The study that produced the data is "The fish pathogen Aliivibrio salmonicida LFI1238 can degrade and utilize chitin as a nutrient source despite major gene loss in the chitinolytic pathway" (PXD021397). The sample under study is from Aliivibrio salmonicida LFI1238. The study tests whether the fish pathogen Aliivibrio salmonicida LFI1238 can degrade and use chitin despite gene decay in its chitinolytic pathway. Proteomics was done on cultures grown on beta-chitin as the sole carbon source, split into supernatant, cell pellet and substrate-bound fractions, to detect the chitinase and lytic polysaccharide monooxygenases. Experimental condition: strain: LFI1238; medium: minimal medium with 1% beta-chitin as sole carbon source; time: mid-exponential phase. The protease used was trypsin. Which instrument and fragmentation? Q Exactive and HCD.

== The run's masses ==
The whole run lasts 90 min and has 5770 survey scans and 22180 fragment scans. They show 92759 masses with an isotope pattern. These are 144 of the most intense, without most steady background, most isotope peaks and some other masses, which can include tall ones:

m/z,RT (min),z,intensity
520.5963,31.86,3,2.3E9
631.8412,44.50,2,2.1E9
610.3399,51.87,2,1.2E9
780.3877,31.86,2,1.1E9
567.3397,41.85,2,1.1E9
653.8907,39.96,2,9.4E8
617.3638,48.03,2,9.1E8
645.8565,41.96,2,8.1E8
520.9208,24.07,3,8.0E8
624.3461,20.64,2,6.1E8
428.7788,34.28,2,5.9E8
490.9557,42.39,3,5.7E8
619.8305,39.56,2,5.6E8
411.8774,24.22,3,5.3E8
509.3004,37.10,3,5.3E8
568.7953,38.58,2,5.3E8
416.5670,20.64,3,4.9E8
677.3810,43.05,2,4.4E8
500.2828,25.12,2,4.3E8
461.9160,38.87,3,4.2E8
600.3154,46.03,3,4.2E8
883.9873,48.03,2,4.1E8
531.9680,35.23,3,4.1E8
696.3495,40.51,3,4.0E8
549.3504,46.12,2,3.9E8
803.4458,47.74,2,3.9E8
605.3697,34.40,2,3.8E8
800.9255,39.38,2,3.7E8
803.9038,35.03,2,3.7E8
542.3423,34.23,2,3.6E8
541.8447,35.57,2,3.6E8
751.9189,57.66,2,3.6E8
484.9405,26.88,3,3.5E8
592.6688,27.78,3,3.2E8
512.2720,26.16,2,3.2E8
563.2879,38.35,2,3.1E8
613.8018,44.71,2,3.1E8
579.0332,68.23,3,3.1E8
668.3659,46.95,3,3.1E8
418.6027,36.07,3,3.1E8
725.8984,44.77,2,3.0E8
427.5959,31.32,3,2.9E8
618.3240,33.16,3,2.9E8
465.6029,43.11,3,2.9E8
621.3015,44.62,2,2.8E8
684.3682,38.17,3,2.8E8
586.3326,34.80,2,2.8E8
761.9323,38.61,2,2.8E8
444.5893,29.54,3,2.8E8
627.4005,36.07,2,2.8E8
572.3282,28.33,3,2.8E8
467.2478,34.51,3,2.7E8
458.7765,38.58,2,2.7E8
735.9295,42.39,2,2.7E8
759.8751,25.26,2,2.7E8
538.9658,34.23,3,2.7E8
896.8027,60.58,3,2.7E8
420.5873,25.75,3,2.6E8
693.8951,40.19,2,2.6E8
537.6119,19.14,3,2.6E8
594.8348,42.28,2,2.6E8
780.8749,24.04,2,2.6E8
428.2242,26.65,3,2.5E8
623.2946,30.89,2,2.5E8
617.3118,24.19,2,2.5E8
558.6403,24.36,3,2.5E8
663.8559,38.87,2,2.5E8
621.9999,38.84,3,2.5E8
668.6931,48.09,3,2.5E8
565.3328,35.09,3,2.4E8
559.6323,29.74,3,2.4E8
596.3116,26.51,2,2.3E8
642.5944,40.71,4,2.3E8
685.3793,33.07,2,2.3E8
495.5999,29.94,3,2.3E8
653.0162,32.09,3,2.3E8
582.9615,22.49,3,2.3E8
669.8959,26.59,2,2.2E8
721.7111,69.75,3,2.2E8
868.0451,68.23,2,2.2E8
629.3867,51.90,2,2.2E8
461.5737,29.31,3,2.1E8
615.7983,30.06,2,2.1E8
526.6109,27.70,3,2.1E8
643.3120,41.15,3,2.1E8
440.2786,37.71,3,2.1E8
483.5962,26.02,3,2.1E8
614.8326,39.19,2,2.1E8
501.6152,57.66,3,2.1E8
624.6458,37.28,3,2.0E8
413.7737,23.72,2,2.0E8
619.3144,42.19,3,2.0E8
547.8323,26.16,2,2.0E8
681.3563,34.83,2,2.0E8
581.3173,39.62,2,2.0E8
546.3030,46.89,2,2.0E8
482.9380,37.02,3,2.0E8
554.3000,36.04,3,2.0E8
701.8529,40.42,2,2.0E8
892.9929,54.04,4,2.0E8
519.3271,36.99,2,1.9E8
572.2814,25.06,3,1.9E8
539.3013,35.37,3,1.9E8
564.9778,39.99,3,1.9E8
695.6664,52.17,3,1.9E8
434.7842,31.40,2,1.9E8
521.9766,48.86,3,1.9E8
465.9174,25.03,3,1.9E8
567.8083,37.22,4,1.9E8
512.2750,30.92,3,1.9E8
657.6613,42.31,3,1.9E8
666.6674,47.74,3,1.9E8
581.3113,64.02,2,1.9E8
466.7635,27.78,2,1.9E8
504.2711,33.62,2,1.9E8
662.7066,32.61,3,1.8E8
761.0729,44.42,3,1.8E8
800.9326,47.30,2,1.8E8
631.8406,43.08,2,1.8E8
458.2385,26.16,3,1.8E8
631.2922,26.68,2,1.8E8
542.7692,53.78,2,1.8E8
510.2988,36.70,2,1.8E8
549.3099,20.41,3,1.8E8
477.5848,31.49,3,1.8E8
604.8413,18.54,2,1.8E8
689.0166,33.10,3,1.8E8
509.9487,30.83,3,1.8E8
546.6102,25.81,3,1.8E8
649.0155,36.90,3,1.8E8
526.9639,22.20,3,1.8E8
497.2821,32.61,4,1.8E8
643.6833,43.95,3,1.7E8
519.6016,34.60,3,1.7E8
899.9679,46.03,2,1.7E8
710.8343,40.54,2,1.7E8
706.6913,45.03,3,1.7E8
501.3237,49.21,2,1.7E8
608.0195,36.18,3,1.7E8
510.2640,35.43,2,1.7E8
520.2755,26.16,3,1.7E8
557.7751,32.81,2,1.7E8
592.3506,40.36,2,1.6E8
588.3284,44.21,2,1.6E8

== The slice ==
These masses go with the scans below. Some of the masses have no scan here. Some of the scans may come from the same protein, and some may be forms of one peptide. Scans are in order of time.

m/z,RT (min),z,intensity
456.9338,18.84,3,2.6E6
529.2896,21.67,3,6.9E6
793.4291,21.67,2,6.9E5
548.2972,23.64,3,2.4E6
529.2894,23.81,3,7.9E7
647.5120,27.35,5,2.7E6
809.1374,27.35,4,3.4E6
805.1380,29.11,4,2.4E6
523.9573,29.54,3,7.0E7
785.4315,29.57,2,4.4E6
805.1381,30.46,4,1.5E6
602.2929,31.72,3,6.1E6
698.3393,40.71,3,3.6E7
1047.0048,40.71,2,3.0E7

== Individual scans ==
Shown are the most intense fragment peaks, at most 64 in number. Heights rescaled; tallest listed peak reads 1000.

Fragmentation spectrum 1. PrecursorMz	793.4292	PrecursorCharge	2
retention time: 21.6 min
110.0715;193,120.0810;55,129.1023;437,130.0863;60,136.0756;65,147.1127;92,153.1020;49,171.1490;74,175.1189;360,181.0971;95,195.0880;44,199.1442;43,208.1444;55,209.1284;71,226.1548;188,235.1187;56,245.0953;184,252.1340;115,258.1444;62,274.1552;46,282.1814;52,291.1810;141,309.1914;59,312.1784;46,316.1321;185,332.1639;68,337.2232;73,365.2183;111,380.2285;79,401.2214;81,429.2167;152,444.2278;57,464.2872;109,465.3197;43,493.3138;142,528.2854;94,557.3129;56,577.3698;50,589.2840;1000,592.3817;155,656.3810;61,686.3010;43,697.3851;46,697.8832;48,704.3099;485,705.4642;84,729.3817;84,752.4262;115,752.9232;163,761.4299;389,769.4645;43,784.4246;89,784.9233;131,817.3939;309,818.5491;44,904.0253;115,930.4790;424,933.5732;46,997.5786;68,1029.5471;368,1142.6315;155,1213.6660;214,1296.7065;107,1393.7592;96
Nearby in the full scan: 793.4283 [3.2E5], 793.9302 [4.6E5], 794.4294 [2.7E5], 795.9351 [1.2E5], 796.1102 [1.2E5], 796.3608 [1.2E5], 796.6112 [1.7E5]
Proposed peptides:
1. KPM[Oxidation]ALVILDGYGHR (prob. 0.99)
Ion assignments:
  110.0715 immonium H
  136.0756 immonium Y
  175.1189 y(1)
  195.0880 internal-GH
  208.1444 b(2)-18
  209.1284 b(2)-17
  226.1548 b(2)
  245.0953 internal-PM[Oxidation]
  309.1914 b(3)-64
  312.1784 y(2)
  316.1321 internal-PM[Oxidation]A
  332.1639 internal-M[Oxidation]AL
  380.2285 b(4)-64
  429.2167 internal-PM[Oxidation]AL
  444.2278 b(4)
  493.3138 b(5)-64
  528.2854 internal-PM[Oxidation]ALV
  557.3129 b(5)
  589.2840 y(5)
  592.3817 b(6)-64
  656.3810 b(6)
  686.3010 y(6)-18
  697.3851 y(13)-64(2+)
  697.8832 y(13)-64(2+)+i
  704.3099 y(6)
  705.4642 b(7)-64
  729.3817 y(13)(2+)
  761.4299 prec-64(2+)
  769.4645 b(7)
  784.4246 prec-18(2+)
  784.9233 prec-17(2+)
  817.3939 y(7)
  818.5491 b(8)-64
  930.4790 y(8)
  933.5732 b(9)-64
  997.5786 b(9)
  1029.5471 y(9)
  1142.6315 y(10)
  1213.6660 y(11)
  1296.7065 y(12)-64
  1393.7592 y(13)-64

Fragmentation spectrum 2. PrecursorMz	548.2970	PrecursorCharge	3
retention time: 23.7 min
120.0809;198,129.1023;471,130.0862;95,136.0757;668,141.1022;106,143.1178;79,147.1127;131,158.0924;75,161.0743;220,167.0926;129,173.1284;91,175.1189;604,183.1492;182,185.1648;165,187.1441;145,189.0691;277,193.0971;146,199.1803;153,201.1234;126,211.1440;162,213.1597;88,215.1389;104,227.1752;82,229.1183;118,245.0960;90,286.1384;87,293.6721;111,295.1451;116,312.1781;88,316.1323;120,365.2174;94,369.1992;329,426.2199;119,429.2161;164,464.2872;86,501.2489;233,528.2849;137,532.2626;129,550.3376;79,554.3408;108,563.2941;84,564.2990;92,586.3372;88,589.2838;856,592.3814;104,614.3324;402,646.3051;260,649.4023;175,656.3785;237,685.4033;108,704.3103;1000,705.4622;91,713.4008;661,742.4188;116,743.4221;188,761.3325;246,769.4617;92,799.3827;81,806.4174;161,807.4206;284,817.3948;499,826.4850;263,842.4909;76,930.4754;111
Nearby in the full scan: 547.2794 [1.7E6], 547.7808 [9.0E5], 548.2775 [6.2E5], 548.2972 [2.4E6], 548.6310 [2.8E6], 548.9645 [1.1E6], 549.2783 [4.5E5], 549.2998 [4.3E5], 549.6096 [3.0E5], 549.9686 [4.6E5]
Proposed peptides: unknown

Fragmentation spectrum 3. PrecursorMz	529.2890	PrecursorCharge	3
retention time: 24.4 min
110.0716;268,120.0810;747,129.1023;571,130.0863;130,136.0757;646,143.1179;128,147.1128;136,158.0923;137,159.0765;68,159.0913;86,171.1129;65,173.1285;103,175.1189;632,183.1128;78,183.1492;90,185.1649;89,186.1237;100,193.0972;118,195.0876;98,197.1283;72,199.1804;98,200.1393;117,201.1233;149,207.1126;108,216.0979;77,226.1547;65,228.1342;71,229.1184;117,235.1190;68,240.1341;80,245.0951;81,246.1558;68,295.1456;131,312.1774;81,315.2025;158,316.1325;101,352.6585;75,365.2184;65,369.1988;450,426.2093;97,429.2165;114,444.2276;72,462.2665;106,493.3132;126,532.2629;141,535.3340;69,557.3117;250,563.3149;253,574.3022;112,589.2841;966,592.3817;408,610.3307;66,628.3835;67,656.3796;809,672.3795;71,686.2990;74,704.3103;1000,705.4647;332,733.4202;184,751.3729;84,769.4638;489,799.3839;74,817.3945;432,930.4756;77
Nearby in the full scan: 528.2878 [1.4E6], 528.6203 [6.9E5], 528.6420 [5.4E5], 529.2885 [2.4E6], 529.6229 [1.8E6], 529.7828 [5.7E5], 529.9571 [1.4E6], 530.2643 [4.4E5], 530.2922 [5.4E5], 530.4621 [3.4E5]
Same neutral mass as scan 1, in a different charge state, but 3 min later. Recurring here: that scan's b(6), b(7), y(1), y(2), y(5), y(6), y(7) and y(8).
Proposed peptides:
1. KPM[Oxidation]ALVILDGYGHR (prob. 0.99)
Ion assignments:
  110.0716 immonium H
  136.0757 immonium Y
  158.0923 y(1)-17
  175.1189 y(1)
  195.0876 internal-GH
  201.1233 internal-LD-28
  226.1547 b(2)
  229.1184 internal-LD
  245.0951 internal-PM[Oxidation]
  295.1456 y(5)(2+)
  312.1774 y(2)
  316.1325 internal-PM[Oxidation]A
  352.6585 y(6)(2+)
  369.1988 y(3)
  429.2165 internal-PM[Oxidation]AL
  444.2276 b(4)
  493.3132 b(5)-64
  532.2629 y(4)
  557.3117 b(5)
  589.2841 y(5)
  592.3817 b(6)-64
  628.3835 a(6)
  656.3796 b(6)
  686.2990 y(6)-18
  704.3103 y(6)
  705.4647 b(7)-64
  769.4638 b(7)
  799.3839 y(7)-18
  817.3945 y(7)
  930.4756 y(8)

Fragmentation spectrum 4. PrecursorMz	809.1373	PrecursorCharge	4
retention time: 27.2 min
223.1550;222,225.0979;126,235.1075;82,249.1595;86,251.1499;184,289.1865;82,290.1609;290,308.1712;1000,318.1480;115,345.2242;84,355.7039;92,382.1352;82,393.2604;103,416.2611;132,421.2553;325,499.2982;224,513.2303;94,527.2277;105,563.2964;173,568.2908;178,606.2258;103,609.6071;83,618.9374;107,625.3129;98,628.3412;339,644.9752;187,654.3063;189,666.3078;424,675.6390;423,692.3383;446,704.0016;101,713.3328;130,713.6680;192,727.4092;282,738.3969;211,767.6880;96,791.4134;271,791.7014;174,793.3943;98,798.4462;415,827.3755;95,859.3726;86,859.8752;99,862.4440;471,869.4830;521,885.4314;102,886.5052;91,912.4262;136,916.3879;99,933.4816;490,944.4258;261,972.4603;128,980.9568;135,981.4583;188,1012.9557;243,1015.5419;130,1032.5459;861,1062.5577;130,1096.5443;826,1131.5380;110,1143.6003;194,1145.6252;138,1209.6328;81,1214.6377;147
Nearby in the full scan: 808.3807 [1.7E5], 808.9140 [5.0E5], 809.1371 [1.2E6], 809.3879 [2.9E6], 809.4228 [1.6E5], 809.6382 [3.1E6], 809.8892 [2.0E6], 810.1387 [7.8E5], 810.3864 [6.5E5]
Proposed peptides:
1. AVHIMGLM[Dioxidation]SPGGVHSHEDHIYAAVEM[Oxidation]AAVR (prob. 0.55)
2. AVHIM[Dioxidation]GLMSPGGVHSHEDHIYAAVEM[Oxidation]AAVR (prob. 0.35)
Ion assignments (top candidate):
  223.1550 internal-HI-28
  225.0979 internal-HS
  235.1075 internal-YA
  251.1499 internal-HI
  290.1609 b(3)-18
  308.1712 b(3)
  345.2242 y(3)
  382.1352 internal-HED
  393.2604 a(4)
  416.2611 y(4)
  421.2553 b(4)
  499.2982 y(5)-64
  563.2964 y(5)
  628.3412 y(6)-64
  675.6390 b(19)(3+)
  692.3383 y(6)
  713.3328 b(20)(3+)
  713.6680 b(20)(3+)+i
  727.4092 y(7)-64
  767.6880 b(21)(3+)
  791.4134 y(7)
  798.4462 y(8)-64
  862.4440 y(8)
  869.4830 y(9)-64
  885.4314 b(8)
  933.4816 y(9)
  944.4258 b(18)(2+)
  972.4603 b(9)
  1012.9557 b(19)(2+)
  1032.5459 y(10)-64
  1096.5443 y(10)
  1131.5380 y(21)(2+)
  1145.6252 y(11)-64
  1209.6328 y(11)

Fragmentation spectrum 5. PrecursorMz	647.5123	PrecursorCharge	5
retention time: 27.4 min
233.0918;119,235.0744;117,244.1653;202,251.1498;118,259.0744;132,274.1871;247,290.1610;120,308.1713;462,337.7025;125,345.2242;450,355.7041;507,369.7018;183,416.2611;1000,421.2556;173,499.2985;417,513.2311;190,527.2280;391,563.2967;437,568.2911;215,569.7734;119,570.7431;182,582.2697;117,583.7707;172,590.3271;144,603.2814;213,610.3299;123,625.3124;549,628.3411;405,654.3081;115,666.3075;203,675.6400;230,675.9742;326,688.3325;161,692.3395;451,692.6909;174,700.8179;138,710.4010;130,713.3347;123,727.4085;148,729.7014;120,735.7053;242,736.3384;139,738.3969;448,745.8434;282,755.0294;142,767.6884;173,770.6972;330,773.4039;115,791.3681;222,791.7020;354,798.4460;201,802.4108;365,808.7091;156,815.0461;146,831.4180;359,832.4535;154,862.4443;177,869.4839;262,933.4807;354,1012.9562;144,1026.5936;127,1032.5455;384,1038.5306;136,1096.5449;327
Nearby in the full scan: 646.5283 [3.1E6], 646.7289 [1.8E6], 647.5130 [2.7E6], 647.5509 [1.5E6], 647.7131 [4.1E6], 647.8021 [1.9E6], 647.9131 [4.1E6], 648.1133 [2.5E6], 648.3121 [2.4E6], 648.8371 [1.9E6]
Proposed peptides:
1. AVHIMGLM[Dioxidation]SPGGVHSHEDHIYAAVEM[Oxidation]AAVR (prob. 0.25)
2. AVHIM[Dioxidation]GLMSPGGVHSHEDHIYAAVEM[Oxidation]AAVR (prob. 0.10)
3. other (prob. 0.65)
Ion assignments (top candidate):
  274.1871 y(2)
  290.1610 b(3)-18
  308.1713 b(3)
  345.2242 y(3)
  416.2611 y(4)
  421.2556 b(4)
  499.2985 y(5)-64
  563.2967 y(5)
  628.3411 y(6)-64
  675.6400 b(19)(3+)
  675.9742 b(19)(3+)+i
  692.3395 y(6)
  713.3347 b(20)(3+)
  727.4085 y(7)-64
  767.6884 b(21)(3+)
  773.4039 y(7)-18
  791.3681 b(22)(3+)
  791.7020 b(22)(3+)+i
  798.4460 y(8)-64
  815.0461 b(23)(3+)
  862.4443 y(8)
  869.4839 y(9)-64
  933.4807 y(9)
  1012.9562 b(19)(2+)
  1032.5455 y(10)-64
  1096.5449 y(10)

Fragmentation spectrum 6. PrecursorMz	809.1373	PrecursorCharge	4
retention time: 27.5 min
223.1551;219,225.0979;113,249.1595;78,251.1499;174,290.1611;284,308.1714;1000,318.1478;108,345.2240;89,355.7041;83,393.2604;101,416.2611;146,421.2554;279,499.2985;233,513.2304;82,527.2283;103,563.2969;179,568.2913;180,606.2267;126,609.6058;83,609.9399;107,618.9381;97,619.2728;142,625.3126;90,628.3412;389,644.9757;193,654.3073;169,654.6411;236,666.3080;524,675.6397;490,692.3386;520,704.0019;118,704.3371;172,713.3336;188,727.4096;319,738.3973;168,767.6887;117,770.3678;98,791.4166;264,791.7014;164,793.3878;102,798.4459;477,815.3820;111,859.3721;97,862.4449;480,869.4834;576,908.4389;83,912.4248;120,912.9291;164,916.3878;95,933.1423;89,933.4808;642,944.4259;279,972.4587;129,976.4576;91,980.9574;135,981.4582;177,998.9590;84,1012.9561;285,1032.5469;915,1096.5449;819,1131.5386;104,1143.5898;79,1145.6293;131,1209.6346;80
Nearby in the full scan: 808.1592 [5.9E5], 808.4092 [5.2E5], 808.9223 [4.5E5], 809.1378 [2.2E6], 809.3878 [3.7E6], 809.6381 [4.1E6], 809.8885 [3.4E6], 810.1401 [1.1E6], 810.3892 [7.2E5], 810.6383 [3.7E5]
Proposed peptides:
1. AVHIMGLM[Dioxidation]SPGGVHSHEDHIYAAVEM[Oxidation]AAVR (prob. 0.25)
2. AVHIM[Dioxidation]GLMSPGGVHSHEDHIYAAVEM[Oxidation]AAVR (prob. 0.15)
3. other (prob. 0.60)
Ion assignments (top candidate):
  223.1551 internal-HI-28
  225.0979 internal-HS
  251.1499 internal-HI
  290.1611 b(3)-18
  308.1714 b(3)
  345.2240 y(3)
  393.2604 a(4)
  416.2611 y(4)
  421.2554 b(4)
  499.2985 y(5)-64
  563.2969 y(5)
  628.3412 y(6)-64
  675.6397 b(19)(3+)
  692.3386 y(6)
  713.3336 b(20)(3+)
  727.4096 y(7)-64
  767.6887 b(21)(3+)
  798.4459 y(8)-64
  862.4449 y(8)
  869.4834 y(9)-64
  933.4808 y(9)
  944.4259 b(18)(2+)
  972.4587 b(9)
  976.4576 y(17)(2+)
  1012.9561 b(19)(2+)
  1032.5469 y(10)-64
  1096.5449 y(10)
  1131.5386 y(21)(2+)
  1145.6293 y(11)-64
  1209.6346 y(11)

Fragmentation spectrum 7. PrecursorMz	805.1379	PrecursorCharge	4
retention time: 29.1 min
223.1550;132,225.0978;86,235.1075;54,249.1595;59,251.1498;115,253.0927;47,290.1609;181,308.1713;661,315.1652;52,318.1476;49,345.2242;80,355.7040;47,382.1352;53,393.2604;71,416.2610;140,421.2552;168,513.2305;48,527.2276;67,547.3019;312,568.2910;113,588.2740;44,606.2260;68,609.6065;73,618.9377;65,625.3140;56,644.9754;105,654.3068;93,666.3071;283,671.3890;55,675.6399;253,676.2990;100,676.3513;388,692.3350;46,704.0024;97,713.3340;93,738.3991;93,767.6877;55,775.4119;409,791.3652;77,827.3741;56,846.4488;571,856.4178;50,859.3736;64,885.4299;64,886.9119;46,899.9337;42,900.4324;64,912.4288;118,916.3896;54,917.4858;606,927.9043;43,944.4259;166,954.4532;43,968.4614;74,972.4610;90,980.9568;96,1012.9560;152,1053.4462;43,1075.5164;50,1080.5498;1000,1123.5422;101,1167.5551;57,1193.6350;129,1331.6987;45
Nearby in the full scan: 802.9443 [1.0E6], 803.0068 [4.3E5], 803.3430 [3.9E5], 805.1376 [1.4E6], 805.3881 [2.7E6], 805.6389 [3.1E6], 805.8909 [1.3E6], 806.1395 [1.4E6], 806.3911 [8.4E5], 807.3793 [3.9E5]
Proposed peptides:
1. AVHIM[Oxidation]GLM[Oxidation]SPGGVHSHEDHIYAAVEMAAVR (prob. 0.99)
Ion assignments:
  223.1550 internal-HI-28
  225.0978 internal-HS
  235.1075 internal-YA
  251.1498 internal-HI
  253.0927 internal-DH
  290.1609 b(3)-18
  308.1713 b(3)
  318.1476 internal-IM[Oxidation]G
  345.2242 y(3)
  382.1352 internal-HED
  393.2604 a(4)
  416.2610 y(4)
  421.2552 b(4)
  547.3019 y(5)
  568.2910 b(5)
  625.3140 b(6)
  675.6399 b(19)(3+)
  713.3340 b(20)(3+)
  738.3991 b(7)
  767.6877 b(21)(3+)
  775.4119 y(7)
  791.3652 b(22)(3+)
  846.4488 y(8)
  856.4178 y(15)(2+)
  885.4299 b(8)
  886.9119 b(17)(2+)
  899.9337 y(16)(2+)
  900.4324 y(16)(2+)+i
  917.4858 y(9)
  944.4259 b(18)(2+)
  954.4532 b(9)-18
  968.4614 y(17)(2+)
  972.4610 b(9)
  1012.9560 b(19)(2+)
  1080.5498 y(10)
  1123.5422 y(21)(2+)
  1193.6350 y(11)

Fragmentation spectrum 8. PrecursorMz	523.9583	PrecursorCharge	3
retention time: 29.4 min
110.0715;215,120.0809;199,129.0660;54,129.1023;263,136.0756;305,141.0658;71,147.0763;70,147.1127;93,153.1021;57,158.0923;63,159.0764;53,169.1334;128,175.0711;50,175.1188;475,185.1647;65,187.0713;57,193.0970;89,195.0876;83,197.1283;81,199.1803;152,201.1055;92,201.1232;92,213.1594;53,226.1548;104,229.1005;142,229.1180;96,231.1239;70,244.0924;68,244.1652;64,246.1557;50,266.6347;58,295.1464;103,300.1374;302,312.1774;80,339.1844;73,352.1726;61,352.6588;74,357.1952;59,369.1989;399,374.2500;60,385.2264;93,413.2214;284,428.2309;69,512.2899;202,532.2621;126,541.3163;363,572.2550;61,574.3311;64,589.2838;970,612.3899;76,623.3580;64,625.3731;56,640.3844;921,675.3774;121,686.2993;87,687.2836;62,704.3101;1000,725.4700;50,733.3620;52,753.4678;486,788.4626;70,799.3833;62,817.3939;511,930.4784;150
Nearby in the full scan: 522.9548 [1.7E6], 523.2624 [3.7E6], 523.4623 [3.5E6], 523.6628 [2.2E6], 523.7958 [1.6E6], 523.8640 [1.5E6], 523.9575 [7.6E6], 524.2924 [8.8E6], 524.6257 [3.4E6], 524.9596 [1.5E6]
Relative to scan 1, the neutral mass is about 15.99 Da lighter. Shared peaks include that scan's b(2), y(1), y(2), y(5), y(6), y(7) and y(8). Shifted by that mass: scan 1's b(4) to 428.2309, b(5) to 541.3163, b(6) to 640.3844, b(7) to 753.4678.
Proposed peptides:
1. KPMALVILDGYGHR (prob. 0.99)
Ion assignments:
  110.0715 immonium H
  136.0756 immonium Y
  158.0923 y(1)-17
  175.1188 y(1)
  185.1647 internal-LV-28
  195.0876 internal-GH
  201.1055 internal-PM-28
  201.1232 internal-LD-28
  213.1594 internal-LV
  226.1548 b(2)
  229.1005 internal-PM
  229.1180 internal-LD
  266.6347 y(4)(2+)
  295.1464 y(5)(2+)
  300.1374 internal-PMA
  312.1774 y(2)
  339.1844 b(3)-18
  352.1726 y(3)-17
  352.6588 y(6)(2+)
  357.1952 b(3)
  369.1989 y(3)
  413.2214 internal-PMAL
  428.2309 b(4)
  512.2899 internal-PMALV
  532.2621 y(4)
  541.3163 b(5)
  572.2550 y(5)-17
  589.2838 y(5)
  612.3899 a(6)
  623.3580 b(6)-17
  625.3731 internal-PMALVI
  640.3844 b(6)
  686.2993 y(6)-18
  687.2836 y(6)-17
  704.3101 y(6)
  725.4700 a(7)
  753.4678 b(7)
  799.3833 y(7)-18
  817.3939 y(7)
  930.4784 y(8)

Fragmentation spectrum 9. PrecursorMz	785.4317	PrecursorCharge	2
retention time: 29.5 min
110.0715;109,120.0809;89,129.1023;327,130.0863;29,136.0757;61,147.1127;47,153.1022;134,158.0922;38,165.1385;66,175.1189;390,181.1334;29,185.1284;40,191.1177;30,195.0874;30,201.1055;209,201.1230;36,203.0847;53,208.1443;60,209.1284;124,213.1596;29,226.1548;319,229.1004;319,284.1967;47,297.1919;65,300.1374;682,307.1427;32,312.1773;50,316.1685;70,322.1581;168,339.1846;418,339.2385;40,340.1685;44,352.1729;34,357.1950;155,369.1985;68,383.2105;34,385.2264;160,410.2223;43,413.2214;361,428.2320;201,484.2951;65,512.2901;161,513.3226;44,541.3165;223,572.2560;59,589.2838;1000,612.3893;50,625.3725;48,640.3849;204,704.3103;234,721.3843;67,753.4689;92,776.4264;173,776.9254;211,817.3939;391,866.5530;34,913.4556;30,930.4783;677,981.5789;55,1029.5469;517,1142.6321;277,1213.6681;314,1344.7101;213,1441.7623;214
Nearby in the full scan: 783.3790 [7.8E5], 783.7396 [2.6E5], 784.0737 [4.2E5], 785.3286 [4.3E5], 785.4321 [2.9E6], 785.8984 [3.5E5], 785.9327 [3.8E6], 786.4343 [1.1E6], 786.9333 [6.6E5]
The same neutral mass as scan 8, in a different charge state and at about the same time. The peaks in common include scan 8's b(7), y(1), y(2), y(3), y(5), y(6), y(7) and y(8).
Proposed peptides:
1. KPMALVILDGYGHR (prob. 0.99)
Ion assignments:
  110.0715 immonium H
  136.0757 immonium Y
  158.0922 y(1)-17
  175.1189 y(1)
  185.1284 internal-AL
  195.0874 internal-GH
  201.1055 internal-PM-28
  203.0847 internal-MA
  208.1443 b(2)-18
  209.1284 b(2)-17
  213.1596 internal-LV
  226.1548 b(2)
  229.1004 internal-PM
  284.1967 internal-ALV
  300.1374 internal-PMA
  312.1773 y(2)
  316.1685 internal-MAL
  339.1846 b(3)-18
  340.1685 b(3)-17
  352.1729 y(3)-17
  357.1950 b(3)
  369.1985 y(3)
  410.2223 b(4)-18
  413.2214 internal-PMAL
  428.2320 b(4)
  512.2901 internal-PMALV
  513.3226 a(5)
  541.3165 b(5)
  572.2560 y(5)-17
  589.2838 y(5)
  612.3893 a(6)
  625.3725 internal-PMALVI
  640.3849 b(6)
  704.3103 y(6)
  721.3843 y(13)(2+)
  753.4689 b(7)
  776.4264 prec-18(2+)
  776.9254 prec-17(2+)
  817.3939 y(7)
  866.5530 b(8)
  913.4556 y(8)-17
  930.4783 y(8)
  981.5789 b(9)
  1029.5469 y(9)
  1142.6321 y(10)
  1213.6681 y(11)
  1344.7101 y(12)
  1441.7623 y(13)

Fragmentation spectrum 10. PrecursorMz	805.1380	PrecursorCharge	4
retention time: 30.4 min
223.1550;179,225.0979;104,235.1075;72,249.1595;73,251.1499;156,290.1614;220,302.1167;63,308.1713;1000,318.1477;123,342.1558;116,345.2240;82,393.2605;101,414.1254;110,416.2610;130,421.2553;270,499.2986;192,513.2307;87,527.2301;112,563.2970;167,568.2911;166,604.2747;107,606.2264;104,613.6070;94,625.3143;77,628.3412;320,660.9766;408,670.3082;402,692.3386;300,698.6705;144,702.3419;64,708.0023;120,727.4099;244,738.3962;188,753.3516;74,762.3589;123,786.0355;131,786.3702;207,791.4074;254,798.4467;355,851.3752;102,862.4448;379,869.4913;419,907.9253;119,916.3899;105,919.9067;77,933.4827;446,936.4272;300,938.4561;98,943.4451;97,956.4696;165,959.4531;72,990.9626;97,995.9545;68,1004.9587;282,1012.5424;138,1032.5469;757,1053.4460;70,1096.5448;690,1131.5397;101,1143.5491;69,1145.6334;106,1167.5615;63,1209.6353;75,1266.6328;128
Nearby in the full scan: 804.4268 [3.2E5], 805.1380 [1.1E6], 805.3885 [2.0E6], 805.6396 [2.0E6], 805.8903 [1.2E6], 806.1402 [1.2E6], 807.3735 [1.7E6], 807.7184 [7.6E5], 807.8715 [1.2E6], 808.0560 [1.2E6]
The same precursor as scan 7. A modification may sit on another residue here, which would move the fragments between the two sites. Shared peaks include that scan's b(3), b(4), b(5), b(6), b(7), y(3) and y(4).
Proposed peptides:
1. AVHIM[Oxidation]GLMSPGGVHSHEDHIYAAVEM[Oxidation]AAVR (prob. 0.99)
Ion assignments:
  223.1550 internal-HI-28
  225.0979 internal-HS
  235.1075 internal-YA
  251.1499 internal-HI
  290.1614 b(3)-18
  308.1713 b(3)
  318.1477 internal-IM[Oxidation]G
  345.2240 y(3)
  393.2605 a(4)
  416.2610 y(4)
  421.2553 b(4)
  499.2986 y(5)-64
  563.2970 y(5)
  568.2911 b(5)
  625.3143 b(6)
  628.3412 y(6)-64
  670.3082 b(19)(3+)
  692.3386 y(6)
  708.0023 b(20)(3+)
  727.4099 y(7)-64
  738.3962 b(7)
  762.3589 b(21)(3+)
  786.0355 b(22)(3+)
  786.3702 b(22)(3+)+i
  791.4074 y(7)
  798.4467 y(8)-64
  862.4448 y(8)
  907.9253 y(16)(2+)
  933.4827 y(9)
  936.4272 b(18)(2+)
  938.4561 b(9)-18
  956.4696 b(9)
  995.9545 b(19)-18(2+)
  1004.9587 b(19)(2+)
  1032.5469 y(10)-64
  1096.5448 y(10)
  1131.5397 y(21)(2+)
  1145.6334 y(11)-64
  1167.5615 b(12)
  1209.6353 y(11)
  1266.6328 b(13)

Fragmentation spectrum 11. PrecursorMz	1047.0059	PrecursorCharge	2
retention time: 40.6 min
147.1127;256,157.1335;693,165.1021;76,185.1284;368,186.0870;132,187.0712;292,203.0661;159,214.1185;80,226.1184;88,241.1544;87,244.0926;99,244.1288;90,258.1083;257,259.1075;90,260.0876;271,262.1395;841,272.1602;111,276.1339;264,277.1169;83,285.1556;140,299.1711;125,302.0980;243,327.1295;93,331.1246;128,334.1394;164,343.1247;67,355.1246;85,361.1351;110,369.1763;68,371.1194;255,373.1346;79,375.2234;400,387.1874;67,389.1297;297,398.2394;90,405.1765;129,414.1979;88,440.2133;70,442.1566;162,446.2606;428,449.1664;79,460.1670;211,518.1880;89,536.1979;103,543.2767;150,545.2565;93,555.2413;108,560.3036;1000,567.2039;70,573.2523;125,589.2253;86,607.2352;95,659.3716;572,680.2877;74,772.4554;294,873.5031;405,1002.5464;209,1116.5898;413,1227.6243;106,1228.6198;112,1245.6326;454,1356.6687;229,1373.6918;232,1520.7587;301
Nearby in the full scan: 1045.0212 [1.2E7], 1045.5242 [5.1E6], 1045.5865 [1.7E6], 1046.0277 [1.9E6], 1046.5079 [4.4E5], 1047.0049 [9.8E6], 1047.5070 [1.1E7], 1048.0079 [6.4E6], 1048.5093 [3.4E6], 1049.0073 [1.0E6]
Proposed peptides:
1. AISDGEFQENETLVNAIDK (prob. 0.99)
Ion assignments:
  147.1127 y(1)
  157.1335 a(2)
  185.1284 b(2)
  186.0870 internal-NA
  187.0712 internal-GE
  203.0661 internal-SD
  214.1185 internal-VN
  244.0926 internal-EN
  244.1288 y(2)-18
  258.1083 internal-QE
  259.1075 internal-EF-18
  260.0876 internal-SDG
  262.1395 y(2)
  272.1602 b(3)
  276.1339 internal-FQ
  277.1169 internal-EF
  285.1556 internal-VNA
  299.1711 internal-NAI
  302.0980 internal-DGE
  334.1394 internal-GEF
  355.1246 internal-ENE-18
  369.1763 b(4)-18
  373.1346 internal-ENE
  375.2234 y(3)
  387.1874 b(4)
  389.1297 internal-SDGE
  398.2394 internal-LVNA
  405.1765 internal-EFQ
  414.1979 internal-NAID
  446.2606 y(4)
  449.1664 internal-DGEF
  543.2767 y(5)-17
  545.2565 a(6)
  555.2413 b(6)-18
  560.3036 y(5)
  573.2523 b(6)
  659.3716 y(6)
  772.4554 y(7)
  873.5031 y(8)
  1002.5464 y(9)
  1116.5898 y(10)
  1227.6243 y(11)-18
  1228.6198 y(11)-18+i
  1245.6326 y(11)
  1356.6687 y(12)-17
  1373.6918 y(12)
  1520.7587 y(13)

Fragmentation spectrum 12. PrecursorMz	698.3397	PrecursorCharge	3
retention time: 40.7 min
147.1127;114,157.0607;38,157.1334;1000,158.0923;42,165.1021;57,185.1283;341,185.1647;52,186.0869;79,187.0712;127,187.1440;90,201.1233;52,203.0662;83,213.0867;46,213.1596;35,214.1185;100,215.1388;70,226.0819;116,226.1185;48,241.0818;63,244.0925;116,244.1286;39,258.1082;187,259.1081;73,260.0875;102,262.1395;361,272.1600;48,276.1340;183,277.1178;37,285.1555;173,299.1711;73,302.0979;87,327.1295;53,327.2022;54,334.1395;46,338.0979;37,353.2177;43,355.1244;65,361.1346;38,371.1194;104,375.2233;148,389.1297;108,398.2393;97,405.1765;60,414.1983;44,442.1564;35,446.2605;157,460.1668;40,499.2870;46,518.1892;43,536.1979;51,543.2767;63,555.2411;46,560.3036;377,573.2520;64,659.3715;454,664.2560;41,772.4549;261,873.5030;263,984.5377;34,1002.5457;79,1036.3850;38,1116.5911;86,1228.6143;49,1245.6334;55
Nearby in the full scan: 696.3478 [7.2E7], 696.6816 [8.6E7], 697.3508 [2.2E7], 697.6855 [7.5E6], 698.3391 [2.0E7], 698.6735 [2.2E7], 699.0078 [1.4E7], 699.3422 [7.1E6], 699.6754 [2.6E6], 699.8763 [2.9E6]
Same neutral mass as scan 11, in a different charge state and at about the same time. The peaks in common include that scan's y(4), y(5), y(6), y(7), y(8), y(9), y(10) and y(11).
Proposed peptides:
1. AISDGEFQENETLVNAIDK (prob. 0.99)
Ion assignments:
  147.1127 y(1)
  157.1334 a(2)
  158.0923 internal-NA-28
  185.1283 b(2)
  185.1647 internal-LV-28
  186.0869 internal-NA
  187.0712 internal-GE
  187.1440 internal-TL-28
  201.1233 internal-IS
  203.0662 internal-SD
  213.1596 internal-LV
  214.1185 internal-VN
  215.1388 internal-TL
  226.0819 internal-EN-18
  244.0925 internal-EN
  244.1286 y(2)-18
  258.1082 internal-QE
  259.1081 internal-EF-18
  260.0875 internal-SDG
  262.1395 y(2)
  272.1600 b(3)
  276.1340 internal-FQ
  277.1178 internal-EF
  285.1555 internal-VNA
  299.1711 internal-NAI
  302.0979 internal-DGE
  327.2022 internal-LVN
  334.1395 internal-GEF
  375.2233 y(3)
  389.1297 internal-SDGE
  398.2393 internal-LVNA
  405.1765 internal-EFQ
  414.1983 internal-NAID
  446.2605 y(4)
  543.2767 y(5)-17
  555.2411 b(6)-18
  560.3036 y(5)
  573.2520 b(6)
  659.3715 y(6)
  772.4549 y(7)
  873.5030 y(8)
  984.5377 y(9)-18
  1002.5457 y(9)
  1116.5911 y(10)
  1228.6143 y(11)-17
  1245.6334 y(11)

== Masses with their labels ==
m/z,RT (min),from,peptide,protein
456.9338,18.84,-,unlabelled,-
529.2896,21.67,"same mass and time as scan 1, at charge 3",KPM[Oxidation]ALVILDGYGHR,gpmI
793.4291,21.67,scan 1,KPM[Oxidation]ALVILDGYGHR,gpmI
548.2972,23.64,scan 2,unlabelled,-
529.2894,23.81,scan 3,KPM[Oxidation]ALVILDGYGHR,gpmI
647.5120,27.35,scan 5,AVHIMGLM[Dioxidation]SPGGVHSHEDHIYAAVEM[Oxidation]AAVR (only a guess),"gpmI, if the peptide is right"
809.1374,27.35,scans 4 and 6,AVHIMGLM[Dioxidation]SPGGVHSHEDHIYAAVEM[Oxidation]AAVR (site uncertain),gpmI
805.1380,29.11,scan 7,AVHIM[Oxidation]GLM[Oxidation]SPGGVHSHEDHIYAAVEMAAVR,gpmI
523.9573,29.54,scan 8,KPMALVILDGYGHR,gpmI
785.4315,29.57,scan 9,KPMALVILDGYGHR,gpmI
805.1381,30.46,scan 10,AVHIM[Oxidation]GLMSPGGVHSHEDHIYAAVEM[Oxidation]AAVR,gpmI
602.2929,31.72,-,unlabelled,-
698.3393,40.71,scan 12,AISDGEFQENETLVNAIDK,gpmI
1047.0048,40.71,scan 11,AISDGEFQENETLVNAIDK,gpmI

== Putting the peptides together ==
- Scans 1, 3, 4, 7, 8, 9, 10, 11 and 12: 3 peptides of 2,3-bisphosphoglycerate-independent phosphoglycerate mutase (gpmI, B6EHF5). These scans cover residues 11-24, 92-110 and 117-146 of its 516 residues. Scans 5 and 6 may belong here too.